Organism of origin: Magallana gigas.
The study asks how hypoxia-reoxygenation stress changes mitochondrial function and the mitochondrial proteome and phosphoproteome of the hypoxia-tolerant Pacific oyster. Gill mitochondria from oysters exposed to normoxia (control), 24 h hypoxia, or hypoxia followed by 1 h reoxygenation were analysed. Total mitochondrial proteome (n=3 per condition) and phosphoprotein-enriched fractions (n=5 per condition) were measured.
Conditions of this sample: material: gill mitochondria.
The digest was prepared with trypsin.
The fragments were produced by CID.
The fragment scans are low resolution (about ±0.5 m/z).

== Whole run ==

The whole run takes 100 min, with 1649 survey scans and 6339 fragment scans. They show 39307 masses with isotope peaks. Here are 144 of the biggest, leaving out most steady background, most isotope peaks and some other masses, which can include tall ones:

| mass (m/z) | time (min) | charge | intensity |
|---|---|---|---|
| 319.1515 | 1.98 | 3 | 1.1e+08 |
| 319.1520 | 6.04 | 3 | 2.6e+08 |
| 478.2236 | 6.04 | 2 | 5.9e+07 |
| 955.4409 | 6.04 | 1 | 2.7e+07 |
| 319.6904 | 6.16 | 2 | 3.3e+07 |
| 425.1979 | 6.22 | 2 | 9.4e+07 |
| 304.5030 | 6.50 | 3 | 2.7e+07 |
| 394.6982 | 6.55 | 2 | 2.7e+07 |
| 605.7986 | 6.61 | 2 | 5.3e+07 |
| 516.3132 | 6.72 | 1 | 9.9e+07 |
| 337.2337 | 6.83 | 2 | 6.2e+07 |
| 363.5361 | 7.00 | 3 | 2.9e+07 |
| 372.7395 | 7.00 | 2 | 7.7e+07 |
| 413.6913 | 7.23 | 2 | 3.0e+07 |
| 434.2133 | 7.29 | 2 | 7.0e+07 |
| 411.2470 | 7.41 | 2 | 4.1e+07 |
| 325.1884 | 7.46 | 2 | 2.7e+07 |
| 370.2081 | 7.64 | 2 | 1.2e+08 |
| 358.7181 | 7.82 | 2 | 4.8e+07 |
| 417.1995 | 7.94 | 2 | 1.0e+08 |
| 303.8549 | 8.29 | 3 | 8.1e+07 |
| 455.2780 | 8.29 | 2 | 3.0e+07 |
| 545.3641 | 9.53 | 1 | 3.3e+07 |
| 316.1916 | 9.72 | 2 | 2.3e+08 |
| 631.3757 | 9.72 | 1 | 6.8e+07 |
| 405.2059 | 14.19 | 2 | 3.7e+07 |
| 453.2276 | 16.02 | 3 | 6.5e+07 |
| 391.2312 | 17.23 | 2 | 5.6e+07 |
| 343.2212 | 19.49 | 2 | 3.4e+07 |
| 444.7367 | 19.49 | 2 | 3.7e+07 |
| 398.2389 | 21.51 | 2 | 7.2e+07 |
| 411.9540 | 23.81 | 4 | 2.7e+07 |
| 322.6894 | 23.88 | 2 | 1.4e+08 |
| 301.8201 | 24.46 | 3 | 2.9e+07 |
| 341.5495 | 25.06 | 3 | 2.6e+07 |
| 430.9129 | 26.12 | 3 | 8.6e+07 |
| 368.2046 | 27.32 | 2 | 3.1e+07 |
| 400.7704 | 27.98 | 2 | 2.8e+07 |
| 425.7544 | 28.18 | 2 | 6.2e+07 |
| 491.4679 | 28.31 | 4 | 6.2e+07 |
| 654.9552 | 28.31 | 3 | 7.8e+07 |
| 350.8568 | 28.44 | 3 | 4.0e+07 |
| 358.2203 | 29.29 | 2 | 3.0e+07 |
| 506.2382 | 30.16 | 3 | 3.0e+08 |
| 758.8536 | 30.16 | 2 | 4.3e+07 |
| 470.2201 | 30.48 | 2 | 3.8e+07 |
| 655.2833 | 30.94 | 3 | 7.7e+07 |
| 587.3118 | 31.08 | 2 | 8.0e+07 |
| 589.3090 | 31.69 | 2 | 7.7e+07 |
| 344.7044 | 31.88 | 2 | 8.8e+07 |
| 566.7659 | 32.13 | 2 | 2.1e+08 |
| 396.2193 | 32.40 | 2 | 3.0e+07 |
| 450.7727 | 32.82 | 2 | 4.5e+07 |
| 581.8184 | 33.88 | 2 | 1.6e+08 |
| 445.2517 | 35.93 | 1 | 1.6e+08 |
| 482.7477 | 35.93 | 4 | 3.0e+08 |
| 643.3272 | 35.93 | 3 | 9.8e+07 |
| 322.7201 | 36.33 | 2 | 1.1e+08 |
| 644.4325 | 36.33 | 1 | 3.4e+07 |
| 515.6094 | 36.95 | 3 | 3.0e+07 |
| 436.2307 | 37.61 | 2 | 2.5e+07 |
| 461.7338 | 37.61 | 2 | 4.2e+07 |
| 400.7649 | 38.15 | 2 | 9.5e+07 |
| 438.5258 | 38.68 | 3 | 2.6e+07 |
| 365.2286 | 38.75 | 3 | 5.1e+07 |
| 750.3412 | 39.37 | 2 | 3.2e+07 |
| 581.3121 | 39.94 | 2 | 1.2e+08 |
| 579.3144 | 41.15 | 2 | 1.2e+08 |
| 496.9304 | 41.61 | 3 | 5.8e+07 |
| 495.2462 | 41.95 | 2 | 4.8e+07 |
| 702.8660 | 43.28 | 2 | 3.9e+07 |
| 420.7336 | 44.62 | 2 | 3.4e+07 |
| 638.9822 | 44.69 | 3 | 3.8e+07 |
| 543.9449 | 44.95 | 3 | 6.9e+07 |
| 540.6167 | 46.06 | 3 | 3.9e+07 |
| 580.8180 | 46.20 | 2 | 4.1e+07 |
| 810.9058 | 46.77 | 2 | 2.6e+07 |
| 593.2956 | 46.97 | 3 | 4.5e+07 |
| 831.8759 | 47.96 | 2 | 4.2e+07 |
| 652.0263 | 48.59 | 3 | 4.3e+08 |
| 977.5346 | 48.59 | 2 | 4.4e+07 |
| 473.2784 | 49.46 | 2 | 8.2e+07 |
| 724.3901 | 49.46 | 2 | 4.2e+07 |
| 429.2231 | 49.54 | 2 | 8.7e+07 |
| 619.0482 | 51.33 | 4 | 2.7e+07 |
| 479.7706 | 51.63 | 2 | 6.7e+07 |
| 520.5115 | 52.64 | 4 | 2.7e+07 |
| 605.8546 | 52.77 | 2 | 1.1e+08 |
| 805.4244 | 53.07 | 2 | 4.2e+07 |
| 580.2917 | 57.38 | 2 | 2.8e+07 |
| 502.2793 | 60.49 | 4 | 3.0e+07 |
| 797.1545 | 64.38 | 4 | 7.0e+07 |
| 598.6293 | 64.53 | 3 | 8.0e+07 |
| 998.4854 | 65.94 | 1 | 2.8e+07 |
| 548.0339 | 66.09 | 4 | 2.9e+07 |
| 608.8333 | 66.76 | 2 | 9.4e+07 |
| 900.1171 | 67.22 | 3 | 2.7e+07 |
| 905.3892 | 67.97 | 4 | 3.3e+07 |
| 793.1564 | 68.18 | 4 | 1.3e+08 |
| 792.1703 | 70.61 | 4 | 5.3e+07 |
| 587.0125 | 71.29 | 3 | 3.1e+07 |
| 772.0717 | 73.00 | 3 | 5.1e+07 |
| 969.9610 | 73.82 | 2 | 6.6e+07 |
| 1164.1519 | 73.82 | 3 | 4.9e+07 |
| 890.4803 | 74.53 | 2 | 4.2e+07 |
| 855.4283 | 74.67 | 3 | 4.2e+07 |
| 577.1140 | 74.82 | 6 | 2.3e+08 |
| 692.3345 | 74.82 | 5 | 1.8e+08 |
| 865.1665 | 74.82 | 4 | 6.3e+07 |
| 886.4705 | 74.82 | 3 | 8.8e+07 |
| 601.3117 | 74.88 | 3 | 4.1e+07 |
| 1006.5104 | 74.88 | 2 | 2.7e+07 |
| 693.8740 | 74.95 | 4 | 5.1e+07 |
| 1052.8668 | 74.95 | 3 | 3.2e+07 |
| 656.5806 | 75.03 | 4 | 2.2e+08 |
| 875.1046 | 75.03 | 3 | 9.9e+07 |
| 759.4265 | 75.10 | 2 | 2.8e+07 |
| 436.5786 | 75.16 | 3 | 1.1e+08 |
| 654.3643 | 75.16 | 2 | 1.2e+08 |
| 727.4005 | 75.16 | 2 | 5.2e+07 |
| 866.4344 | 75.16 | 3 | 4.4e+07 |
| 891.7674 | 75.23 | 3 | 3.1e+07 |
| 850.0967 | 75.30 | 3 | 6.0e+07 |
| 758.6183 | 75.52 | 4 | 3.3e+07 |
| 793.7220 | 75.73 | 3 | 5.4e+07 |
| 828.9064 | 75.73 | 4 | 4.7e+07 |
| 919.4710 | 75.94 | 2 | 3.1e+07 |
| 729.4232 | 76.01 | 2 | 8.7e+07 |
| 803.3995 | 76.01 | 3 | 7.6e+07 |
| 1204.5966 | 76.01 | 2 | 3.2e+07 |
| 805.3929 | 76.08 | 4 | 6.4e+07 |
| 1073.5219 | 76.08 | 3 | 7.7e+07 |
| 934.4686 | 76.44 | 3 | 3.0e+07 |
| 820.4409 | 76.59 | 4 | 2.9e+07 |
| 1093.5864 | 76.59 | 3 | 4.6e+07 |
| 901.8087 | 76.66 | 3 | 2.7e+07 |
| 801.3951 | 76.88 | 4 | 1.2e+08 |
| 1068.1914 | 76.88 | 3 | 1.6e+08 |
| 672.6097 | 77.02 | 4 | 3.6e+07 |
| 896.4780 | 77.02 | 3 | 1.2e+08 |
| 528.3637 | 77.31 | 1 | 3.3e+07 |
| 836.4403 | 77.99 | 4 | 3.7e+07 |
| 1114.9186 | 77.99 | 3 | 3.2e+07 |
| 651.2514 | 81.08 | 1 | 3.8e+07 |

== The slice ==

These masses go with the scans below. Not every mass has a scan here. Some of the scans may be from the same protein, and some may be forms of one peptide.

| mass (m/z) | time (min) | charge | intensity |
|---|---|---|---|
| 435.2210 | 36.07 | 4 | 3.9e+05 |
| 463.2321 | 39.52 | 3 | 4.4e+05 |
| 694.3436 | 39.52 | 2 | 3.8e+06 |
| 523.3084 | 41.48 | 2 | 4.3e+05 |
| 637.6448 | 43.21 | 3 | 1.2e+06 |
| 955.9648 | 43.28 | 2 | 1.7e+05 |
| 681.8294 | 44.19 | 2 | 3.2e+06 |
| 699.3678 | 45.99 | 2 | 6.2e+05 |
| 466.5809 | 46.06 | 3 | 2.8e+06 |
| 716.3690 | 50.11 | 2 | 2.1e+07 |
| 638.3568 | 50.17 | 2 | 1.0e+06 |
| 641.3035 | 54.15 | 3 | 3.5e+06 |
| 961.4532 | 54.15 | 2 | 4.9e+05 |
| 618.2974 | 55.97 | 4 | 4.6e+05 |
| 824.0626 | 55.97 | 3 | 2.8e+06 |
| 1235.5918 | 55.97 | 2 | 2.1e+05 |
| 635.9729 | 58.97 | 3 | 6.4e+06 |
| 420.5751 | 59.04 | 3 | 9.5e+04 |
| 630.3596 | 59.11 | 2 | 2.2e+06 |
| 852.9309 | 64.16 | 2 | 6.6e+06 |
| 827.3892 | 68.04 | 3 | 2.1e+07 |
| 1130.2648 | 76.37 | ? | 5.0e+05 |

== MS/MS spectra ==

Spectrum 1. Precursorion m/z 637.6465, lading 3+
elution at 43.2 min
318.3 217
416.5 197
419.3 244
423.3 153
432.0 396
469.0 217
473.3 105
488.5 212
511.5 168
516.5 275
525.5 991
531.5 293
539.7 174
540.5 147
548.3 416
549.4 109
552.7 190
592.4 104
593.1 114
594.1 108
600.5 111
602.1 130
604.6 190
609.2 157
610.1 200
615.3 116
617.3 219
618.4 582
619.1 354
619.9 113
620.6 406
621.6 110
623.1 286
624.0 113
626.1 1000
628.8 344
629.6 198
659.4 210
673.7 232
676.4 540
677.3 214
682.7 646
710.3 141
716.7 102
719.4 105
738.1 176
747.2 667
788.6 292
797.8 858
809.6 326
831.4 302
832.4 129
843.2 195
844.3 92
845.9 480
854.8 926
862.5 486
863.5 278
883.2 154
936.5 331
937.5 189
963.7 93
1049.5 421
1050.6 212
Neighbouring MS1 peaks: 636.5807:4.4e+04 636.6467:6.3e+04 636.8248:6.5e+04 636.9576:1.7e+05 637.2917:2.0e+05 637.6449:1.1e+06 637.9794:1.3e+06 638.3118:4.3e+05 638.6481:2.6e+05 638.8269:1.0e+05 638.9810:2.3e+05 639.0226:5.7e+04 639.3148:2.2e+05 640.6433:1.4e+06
Suggested sequence: AHIETTGPEIWQETNGK
ID confidence: confident, 99%
Peaks accounted for: 318.3 is y3 | 419.3 is y4 | 432.0 is y7++ | 469.0 is b9++ | 488.5 is y8++ | 516.5 is b10-H2O++ | 525.5 is b10++ | 548.3 is y5 | 549.4 is y5 isotope | 618.4 is b11++ | 676.4 is y6 | 677.3 is y6 isotope | 682.7 is b12++ | 710.3 is b7 | 747.2 is b13++ | 797.8 is b14++ | 854.8 is b15++ | 862.5 is y7 | 863.5 is y7 isotope | 883.2 is b16++ | 936.5 is b9 | 937.5 is b9 isotope | 1049.5 is b10 | 1050.6 is b10 isotope

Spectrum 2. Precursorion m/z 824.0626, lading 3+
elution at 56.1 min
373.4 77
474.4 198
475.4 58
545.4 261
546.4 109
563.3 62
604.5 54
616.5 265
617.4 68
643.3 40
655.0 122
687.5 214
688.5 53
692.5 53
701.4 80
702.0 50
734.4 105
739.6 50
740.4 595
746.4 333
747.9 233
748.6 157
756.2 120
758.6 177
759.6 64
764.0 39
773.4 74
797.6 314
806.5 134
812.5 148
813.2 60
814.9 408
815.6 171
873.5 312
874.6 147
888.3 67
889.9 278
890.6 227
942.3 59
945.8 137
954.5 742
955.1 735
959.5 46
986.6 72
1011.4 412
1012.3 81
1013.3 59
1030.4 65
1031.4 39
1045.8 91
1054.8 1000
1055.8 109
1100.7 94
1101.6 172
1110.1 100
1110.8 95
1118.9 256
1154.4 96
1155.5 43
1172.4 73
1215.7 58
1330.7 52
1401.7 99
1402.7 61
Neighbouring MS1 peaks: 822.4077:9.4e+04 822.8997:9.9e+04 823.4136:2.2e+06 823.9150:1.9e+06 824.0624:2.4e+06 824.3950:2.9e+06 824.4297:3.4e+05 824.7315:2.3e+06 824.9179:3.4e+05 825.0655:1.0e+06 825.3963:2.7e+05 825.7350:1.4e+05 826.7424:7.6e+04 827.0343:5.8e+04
Suggested sequence: YAQSLENAVWTNQFDNTANKR
ID confidence: confident, 99%
Peaks accounted for: 563.3 is b5 | 604.5 is y10++ | 655.0 is y11++ | 692.5 is b6 | 746.4 is y19+++ | 747.9 is y12++ | 797.6 is y13++ | 806.5 is b7 | 889.9 is y15++ | 954.5 is y16++ | 959.5 is b9-NH3 | 1011.4 is y17++ | 1054.8 is y18++ | 1118.9 is y19++ | 1154.4 is y20++

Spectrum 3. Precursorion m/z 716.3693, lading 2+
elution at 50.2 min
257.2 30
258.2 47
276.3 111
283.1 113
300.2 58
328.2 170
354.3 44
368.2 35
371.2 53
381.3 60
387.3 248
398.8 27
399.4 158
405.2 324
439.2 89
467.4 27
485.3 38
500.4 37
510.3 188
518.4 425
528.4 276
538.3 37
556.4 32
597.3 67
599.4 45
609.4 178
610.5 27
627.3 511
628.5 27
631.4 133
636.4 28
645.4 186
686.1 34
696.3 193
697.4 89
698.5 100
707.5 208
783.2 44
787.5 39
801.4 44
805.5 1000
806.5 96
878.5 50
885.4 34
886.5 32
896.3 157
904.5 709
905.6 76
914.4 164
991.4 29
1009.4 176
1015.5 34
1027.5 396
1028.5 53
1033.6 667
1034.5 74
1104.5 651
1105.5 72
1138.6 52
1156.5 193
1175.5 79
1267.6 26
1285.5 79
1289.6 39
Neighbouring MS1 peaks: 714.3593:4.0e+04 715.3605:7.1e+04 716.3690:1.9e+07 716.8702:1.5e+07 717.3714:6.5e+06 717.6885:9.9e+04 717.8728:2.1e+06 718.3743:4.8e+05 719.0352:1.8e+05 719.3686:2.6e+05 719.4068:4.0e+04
Suggested sequence: none found

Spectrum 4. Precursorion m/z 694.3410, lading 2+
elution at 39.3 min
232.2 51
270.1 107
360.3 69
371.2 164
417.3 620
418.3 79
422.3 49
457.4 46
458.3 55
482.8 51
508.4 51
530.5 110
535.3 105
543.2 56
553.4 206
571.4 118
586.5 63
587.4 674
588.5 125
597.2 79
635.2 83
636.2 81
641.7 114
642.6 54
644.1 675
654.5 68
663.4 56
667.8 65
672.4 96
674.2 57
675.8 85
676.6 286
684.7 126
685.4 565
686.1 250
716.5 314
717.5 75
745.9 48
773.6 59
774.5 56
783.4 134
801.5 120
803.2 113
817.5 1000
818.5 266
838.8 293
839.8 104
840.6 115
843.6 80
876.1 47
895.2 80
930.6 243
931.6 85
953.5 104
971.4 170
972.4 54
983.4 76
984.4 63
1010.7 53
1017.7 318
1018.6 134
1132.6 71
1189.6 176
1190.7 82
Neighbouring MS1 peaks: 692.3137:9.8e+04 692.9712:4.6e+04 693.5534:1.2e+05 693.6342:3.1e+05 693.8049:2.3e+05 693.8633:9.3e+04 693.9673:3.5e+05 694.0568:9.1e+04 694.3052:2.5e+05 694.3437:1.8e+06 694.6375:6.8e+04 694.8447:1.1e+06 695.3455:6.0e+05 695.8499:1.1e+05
Suggested sequence: TPGDSITEGIGQGR
ID confidence: confident, 99%
Peaks accounted for: 232.2 is y2 | 360.3 is y3 | 371.2 is b4 | 417.3 is y4 | 418.3 is y4 isotope | 458.3 is b5 | 530.5 is y5 | 553.4 is b6-H2O | 571.4 is b6 | 587.4 is y6 | 588.5 is y6 isotope | 644.1 is y13++ | 654.5 is b7-H2O | 672.4 is b7 | 685.4 is parent-H2O++ | 716.5 is y7 | 717.5 is y7 isotope | 783.4 is b8-H2O | 801.5 is b8 | 817.5 is y8 | 818.5 is y8 isotope | 930.6 is y9 | 931.6 is y9 isotope | 953.5 is b10-H2O | 971.4 is b10 | 972.4 is b10 isotope | 1017.7 is y10 | 1018.6 is y10 isotope | 1132.6 is y11 | 1189.6 is y12 | 1190.7 is y12 isotope

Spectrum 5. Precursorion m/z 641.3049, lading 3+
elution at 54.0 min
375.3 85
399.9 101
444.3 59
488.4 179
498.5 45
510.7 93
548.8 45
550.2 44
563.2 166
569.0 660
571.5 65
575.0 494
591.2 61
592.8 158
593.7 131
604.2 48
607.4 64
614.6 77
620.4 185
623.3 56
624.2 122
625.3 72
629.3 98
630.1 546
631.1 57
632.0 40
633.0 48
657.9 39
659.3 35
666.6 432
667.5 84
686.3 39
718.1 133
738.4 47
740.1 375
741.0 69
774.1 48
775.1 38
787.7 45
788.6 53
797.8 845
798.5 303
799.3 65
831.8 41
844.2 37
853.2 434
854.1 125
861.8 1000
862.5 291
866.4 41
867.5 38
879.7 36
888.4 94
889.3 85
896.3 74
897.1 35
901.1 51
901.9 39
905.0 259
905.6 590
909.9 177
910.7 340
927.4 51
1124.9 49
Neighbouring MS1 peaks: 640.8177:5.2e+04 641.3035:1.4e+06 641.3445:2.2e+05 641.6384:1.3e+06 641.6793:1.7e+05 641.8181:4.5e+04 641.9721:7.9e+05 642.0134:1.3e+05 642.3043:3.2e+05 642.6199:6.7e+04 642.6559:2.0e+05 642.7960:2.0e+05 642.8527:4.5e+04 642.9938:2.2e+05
Suggested sequence: LSQDFFKEEYM[Oxidation]LNNK
ID confidence: confident, 99%
Peaks accounted for: 375.3 is y3 | 399.9 is y6++ | 444.3 is b4 | 488.4 is y4 | 563.2 is b9++ or a5 | 575.0 is y13+++ | 591.2 is b5 | 592.8 is y9++ | 666.6 is y10++ | 718.1 is b11++ | 738.4 is b6 | 740.1 is y11++ | 797.8 is y12++ | 798.5 is y6 | 799.3 is y6 isotope | 861.8 is y13++ | 866.4 is b7 | 888.4 is b14++ | 905.0 is y14++ | 927.4 is y7

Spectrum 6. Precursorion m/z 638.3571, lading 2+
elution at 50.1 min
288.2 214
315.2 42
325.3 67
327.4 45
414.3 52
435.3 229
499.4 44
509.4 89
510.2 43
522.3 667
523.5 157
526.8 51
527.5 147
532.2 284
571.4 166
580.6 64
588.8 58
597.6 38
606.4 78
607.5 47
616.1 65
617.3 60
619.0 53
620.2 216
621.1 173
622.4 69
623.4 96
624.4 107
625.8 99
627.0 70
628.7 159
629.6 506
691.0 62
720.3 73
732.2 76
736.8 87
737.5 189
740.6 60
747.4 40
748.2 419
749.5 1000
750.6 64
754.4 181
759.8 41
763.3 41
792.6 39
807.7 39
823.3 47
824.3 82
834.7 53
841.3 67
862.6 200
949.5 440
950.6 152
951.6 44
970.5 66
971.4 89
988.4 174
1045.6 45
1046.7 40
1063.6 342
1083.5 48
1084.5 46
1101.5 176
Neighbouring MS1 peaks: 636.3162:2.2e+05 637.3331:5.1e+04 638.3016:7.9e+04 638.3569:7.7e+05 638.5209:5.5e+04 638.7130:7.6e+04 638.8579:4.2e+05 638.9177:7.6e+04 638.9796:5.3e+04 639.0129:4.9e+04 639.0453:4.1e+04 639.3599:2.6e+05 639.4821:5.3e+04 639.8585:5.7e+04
Suggested sequence: VLNSLNLSM[Oxidation]IR
ID confidence: confident, 99%
Peaks accounted for: 288.2 is y2 | 327.4 is b3 | 414.3 is b4 | 435.3 is y3 | 509.4 is b5-H2O | 522.3 is y4 | 523.5 is y4 isotope | 527.5 is b5 | 623.4 is b6-H2O | 624.4 is b6-NH3 | 629.6 is parent-H2O++ | 737.5 is b7-NH3 | 749.5 is y6 | 750.6 is y6 isotope | 754.4 is b7 | 862.6 is y7 | 949.5 is y8 | 950.6 is y8 isotope | 1045.6 is y9-H2O | 1063.6 is y9

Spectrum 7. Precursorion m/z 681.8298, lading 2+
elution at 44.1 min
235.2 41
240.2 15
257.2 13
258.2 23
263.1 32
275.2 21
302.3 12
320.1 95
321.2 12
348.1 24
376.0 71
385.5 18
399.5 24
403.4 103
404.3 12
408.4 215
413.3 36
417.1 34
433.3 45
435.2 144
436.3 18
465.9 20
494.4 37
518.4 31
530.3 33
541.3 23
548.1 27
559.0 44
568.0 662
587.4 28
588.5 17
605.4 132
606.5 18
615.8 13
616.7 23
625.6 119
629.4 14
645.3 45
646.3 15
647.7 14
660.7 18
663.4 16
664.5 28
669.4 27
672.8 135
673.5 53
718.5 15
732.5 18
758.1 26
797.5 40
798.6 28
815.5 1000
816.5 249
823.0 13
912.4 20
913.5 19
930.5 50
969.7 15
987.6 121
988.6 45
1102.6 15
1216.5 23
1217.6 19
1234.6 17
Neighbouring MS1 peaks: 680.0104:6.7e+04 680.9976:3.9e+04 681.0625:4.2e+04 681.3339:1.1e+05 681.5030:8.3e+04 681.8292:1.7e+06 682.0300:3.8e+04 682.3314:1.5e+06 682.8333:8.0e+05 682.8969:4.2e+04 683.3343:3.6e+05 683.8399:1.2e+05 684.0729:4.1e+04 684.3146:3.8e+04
Suggested sequence: [Acetyl]-ADFGDPISDKQK
ID confidence: confident, 99%
Peaks accounted for: 258.2 is y2-NH3 | 275.2 is y2 | 348.1 is a3 | 403.4 is y3 | 404.3 is y3 isotope | 408.4 is y7++ | 433.3 is b4 | 465.9 is y8++ | 494.4 is y9++ | 518.4 is y4 | 530.3 is b5-H2O | 548.1 is b5 | 568.0 is y10++ | 587.4 is y5-H2O | 605.4 is y5 | 606.5 is y5 isotope | 625.6 is y11++ | 645.3 is b6 | 646.3 is b6 isotope | 672.8 is parent-H2O++ | 797.5 is y7-H2O | 815.5 is y7 | 816.5 is y7 isotope | 930.5 is y8 | 987.6 is y9 | 988.6 is y9 isotope | 1216.5 is b11 | 1217.6 is b11 isotope

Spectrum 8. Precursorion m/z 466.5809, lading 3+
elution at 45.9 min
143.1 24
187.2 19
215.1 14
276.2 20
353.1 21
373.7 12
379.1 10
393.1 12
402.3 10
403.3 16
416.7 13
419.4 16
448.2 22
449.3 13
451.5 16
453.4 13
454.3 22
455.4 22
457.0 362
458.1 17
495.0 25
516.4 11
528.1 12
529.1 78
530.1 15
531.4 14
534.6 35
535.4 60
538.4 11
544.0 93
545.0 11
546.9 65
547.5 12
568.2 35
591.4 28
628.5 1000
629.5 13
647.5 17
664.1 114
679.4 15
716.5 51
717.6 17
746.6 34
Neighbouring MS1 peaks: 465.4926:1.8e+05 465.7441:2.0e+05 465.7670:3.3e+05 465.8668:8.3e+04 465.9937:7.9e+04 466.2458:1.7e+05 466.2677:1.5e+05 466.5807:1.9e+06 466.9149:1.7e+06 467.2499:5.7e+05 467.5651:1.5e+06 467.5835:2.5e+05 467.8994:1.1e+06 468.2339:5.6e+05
Suggested sequence: AAYFLIKDAEEK
ID confidence: confident, 99%
Peaks accounted for: 143.1 is b2 | 276.2 is y2 | 546.9 is y9++ | 591.4 is y5 | 628.5 is y10++ | 664.1 is y11++

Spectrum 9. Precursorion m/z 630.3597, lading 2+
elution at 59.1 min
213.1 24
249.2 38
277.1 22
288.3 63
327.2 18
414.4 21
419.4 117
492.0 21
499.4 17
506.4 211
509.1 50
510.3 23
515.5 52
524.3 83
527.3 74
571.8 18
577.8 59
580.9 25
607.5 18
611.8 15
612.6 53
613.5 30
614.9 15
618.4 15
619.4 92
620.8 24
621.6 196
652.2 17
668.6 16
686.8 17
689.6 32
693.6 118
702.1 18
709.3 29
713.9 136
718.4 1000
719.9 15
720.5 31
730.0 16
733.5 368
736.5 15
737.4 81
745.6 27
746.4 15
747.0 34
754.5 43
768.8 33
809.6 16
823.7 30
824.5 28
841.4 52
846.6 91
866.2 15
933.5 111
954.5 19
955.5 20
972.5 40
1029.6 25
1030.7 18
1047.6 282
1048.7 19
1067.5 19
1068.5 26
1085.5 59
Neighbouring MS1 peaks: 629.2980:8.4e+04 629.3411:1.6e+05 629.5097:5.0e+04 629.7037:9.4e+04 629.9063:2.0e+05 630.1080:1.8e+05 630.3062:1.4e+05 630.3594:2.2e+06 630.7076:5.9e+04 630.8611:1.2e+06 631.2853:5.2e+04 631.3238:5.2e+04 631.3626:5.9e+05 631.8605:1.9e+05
Against scan 6, this peptide measures about 15.99 Da lighter. Recurring here: scan 6's b4, b5, b7 and y2. Moved by the same mass: that scan's y3 to 419.4, y4 to 506.4, y6 to 733.5, y7 to 846.6, y8 to 933.5.
Suggested sequence: VLNSLNLSMIR
ID confidence: confident, 99%
Peaks accounted for: 213.1 is b2 | 288.3 is y2 | 414.4 is b4 | 419.4 is y3 | 506.4 is y4 | 524.3 is y9++ | 527.3 is b5 | 580.9 is y10++ | 619.4 is y5 | 621.6 is parent-H2O++ | 733.5 is y6 | 737.4 is b7-NH3 | 754.5 is b7 | 841.4 is b8 | 846.6 is y7 | 933.5 is y8 | 955.5 is b9-NH3 | 972.5 is b9 | 1029.6 is y9-H2O | 1047.6 is y9 | 1048.7 is y9 isotope | 1068.5 is b10-NH3 | 1085.5 is b10

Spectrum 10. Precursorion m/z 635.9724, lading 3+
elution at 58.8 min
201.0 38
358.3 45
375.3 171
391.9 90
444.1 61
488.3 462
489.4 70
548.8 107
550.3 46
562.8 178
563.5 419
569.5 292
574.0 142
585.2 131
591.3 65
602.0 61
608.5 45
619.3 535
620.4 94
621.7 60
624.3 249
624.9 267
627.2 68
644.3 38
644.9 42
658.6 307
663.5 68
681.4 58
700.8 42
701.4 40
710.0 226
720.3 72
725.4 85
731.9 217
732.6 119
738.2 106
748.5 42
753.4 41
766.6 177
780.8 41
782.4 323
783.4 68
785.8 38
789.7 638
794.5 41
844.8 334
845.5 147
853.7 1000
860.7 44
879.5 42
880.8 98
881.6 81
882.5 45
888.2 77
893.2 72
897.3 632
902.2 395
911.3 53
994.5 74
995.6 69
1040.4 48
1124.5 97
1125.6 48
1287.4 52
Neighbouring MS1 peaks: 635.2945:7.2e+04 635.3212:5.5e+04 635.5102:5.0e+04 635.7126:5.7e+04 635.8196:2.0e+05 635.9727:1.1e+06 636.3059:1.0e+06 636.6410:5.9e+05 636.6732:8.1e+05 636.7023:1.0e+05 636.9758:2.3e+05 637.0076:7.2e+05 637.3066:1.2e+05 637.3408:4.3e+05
Against scan 5, the neutral mass is about 16.00 Da lighter. The peaks in common include that scan's b4, b5, b6, y3 and y4. Shifted by that mass, divided by the ion's charge: that scan's b11++ to 710.0, b14++ to 880.8, y6 to 782.4, y6++ to 391.9, y7 to 911.3.
Suggested sequence: LSQDFFKEEYMLNNK
ID confidence: confident, 99%
Peaks accounted for: 358.3 is y3-NH3 | 375.3 is y3 | 391.9 is y6++ | 444.1 is b4 | 488.3 is y4 | 562.8 is b9++ | 569.5 is y13+++ | 585.2 is y9++ | 591.3 is b5 | 619.3 is y5 | 620.4 is y5 isotope | 644.3 is b10++ | 658.6 is y10++ | 710.0 is b11++ | 720.3 is b6-H2O | 731.9 is y11++ | 738.2 is b6 | 766.6 is b12++ | 782.4 is y6 | 783.4 is y6 isotope | 789.7 is y12++ | 853.7 is y13++ | 880.8 is b14++ | 897.3 is y14++ | 911.3 is y7 | 1124.5 is b9 | 1125.6 is b9 isotope

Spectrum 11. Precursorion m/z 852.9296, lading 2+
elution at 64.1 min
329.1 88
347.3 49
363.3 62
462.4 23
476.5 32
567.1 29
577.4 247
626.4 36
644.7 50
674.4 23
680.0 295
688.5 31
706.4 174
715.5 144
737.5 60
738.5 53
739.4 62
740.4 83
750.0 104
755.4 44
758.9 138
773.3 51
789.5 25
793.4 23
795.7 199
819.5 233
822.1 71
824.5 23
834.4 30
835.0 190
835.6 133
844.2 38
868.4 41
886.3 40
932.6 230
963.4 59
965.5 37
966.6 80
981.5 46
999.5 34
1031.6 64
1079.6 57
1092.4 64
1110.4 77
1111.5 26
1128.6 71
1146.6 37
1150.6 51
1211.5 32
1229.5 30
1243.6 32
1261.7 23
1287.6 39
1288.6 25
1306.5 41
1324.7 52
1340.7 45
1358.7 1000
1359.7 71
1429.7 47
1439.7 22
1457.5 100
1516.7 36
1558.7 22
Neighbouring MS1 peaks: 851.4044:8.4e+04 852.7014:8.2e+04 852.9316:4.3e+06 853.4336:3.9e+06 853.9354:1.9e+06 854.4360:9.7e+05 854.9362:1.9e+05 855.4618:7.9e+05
Suggested sequence: STSAPDDVILETIDTK
ID confidence: confident, 99%
Peaks accounted for: 329.1 is b4-H2O | 347.3 is b4 | 363.3 is y3 | 577.4 is y5 | 674.4 is b7 | 680.0 is y12++ | 688.5 is y6-H2O | 706.4 is y6 | 715.5 is y13++ | 750.0 is y14-H2O++ | 755.4 is b8-H2O | 758.9 is y14++ | 773.3 is b8 | 819.5 is y7 | 868.4 is b9-H2O | 886.3 is b9 | 932.6 is y8 | 981.5 is b10-H2O | 999.5 is b10 | 1031.6 is y9 | 1110.4 is b11-H2O | 1111.5 is b11-H2O isotope | 1146.6 is y10 | 1211.5 is b12-H2O | 1229.5 is b12 | 1243.6 is y11-H2O | 1261.7 is y11 | 1324.7 is b13-H2O | 1340.7 is y12-H2O | 1358.7 is y12 | 1359.7 is y12 isotope | 1439.7 is b14-H2O | 1457.5 is b14 | 1516.7 is y14 | 1558.7 is b15

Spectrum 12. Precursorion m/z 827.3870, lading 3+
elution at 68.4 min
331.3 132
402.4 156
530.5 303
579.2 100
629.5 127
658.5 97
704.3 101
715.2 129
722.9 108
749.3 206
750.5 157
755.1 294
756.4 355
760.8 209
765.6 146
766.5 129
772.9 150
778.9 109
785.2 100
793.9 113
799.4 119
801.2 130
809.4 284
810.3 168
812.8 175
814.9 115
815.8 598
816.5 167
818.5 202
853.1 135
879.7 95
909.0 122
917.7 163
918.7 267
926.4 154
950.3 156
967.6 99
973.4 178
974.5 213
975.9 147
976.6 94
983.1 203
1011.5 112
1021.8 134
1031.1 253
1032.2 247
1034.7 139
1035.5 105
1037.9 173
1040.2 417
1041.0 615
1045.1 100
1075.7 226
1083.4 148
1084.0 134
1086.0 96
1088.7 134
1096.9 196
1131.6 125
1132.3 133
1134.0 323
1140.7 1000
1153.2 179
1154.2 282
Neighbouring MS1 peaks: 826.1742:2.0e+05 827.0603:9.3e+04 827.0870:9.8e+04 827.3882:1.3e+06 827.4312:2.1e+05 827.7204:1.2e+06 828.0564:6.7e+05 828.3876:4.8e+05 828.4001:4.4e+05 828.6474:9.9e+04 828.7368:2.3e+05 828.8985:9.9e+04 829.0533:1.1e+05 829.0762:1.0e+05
Suggested sequence: unidentified

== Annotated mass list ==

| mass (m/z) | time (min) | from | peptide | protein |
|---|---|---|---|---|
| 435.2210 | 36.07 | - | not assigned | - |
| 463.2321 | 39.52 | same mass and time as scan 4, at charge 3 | TPGDSITEGIGQGR | Cysteine synthase 1 (K1P5D4) |
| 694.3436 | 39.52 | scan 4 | TPGDSITEGIGQGR | Cysteine synthase 1 (K1P5D4) |
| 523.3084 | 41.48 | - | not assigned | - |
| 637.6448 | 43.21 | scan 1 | AHIETTGPEIWQETNGK | Cysteine synthase 1 (K1P5D4) |
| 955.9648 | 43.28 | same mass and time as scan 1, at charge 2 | AHIETTGPEIWQETNGK | Cysteine synthase 1 (K1P5D4) |
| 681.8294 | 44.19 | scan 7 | [Acetyl]-ADFGDPISDKQK | F-actin-capping protein subunit alpha (A0A8W8LR59) |
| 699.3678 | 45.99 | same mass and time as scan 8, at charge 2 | AAYFLIKDAEEK | Cysteine synthase 1 (K1P5D4) |
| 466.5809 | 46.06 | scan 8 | AAYFLIKDAEEK | Cysteine synthase 1 (K1P5D4) |
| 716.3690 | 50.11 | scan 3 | not assigned | - |
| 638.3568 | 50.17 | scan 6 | VLNSLNLSM[Oxidation]IR | 3-hydroxyisobutyryl-CoA hydrolase, mitochondrial (A0A8W8N724) |
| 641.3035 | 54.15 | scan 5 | LSQDFFKEEYM[Oxidation]LNNK | 3-hydroxyisobutyryl-CoA hydrolase, mitochondrial (A0A8W8N724) |
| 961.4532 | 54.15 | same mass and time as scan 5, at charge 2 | LSQDFFKEEYM[Oxidation]LNNK | 3-hydroxyisobutyryl-CoA hydrolase, mitochondrial (A0A8W8N724) |
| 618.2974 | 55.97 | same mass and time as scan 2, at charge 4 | YAQSLENAVWTNQFDNTANKR | Cysteine synthase 1 (K1P5D4) |
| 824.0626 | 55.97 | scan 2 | YAQSLENAVWTNQFDNTANKR | Cysteine synthase 1 (K1P5D4) |
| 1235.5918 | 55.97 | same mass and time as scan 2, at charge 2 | YAQSLENAVWTNQFDNTANKR | Cysteine synthase 1 (K1P5D4) |
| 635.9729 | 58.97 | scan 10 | LSQDFFKEEYMLNNK | 3-hydroxyisobutyryl-CoA hydrolase, mitochondrial (A0A8W8N724) |
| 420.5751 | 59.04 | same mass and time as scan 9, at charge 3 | VLNSLNLSMIR | 3-hydroxyisobutyryl-CoA hydrolase, mitochondrial (A0A8W8N724) |
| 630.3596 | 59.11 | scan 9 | VLNSLNLSMIR | 3-hydroxyisobutyryl-CoA hydrolase, mitochondrial (A0A8W8N724) |
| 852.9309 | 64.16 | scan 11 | STSAPDDVILETIDTK | 3-hydroxyisobutyryl-CoA hydrolase, mitochondrial (A0A8W8N724) |
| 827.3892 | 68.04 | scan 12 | not assigned | - |
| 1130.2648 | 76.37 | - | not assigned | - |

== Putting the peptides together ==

- Scans 1, 2, 4 and 8: 4 peptides of Cysteine synthase 1 (CGI_10010546, K1P5D4, Magallana gigas). These scans cover residues 73-84, 160-197 and 249-262 of its 392 residues.
- Scans 5, 6, 9, 10 and 11: 3 peptides of 3-hydroxyisobutyryl-CoA hydrolase, mitochondrial (A0A8W8N724, Magallana gigas). These scans cover residues 75-90, 100-110 and 157-171 of its 431 residues.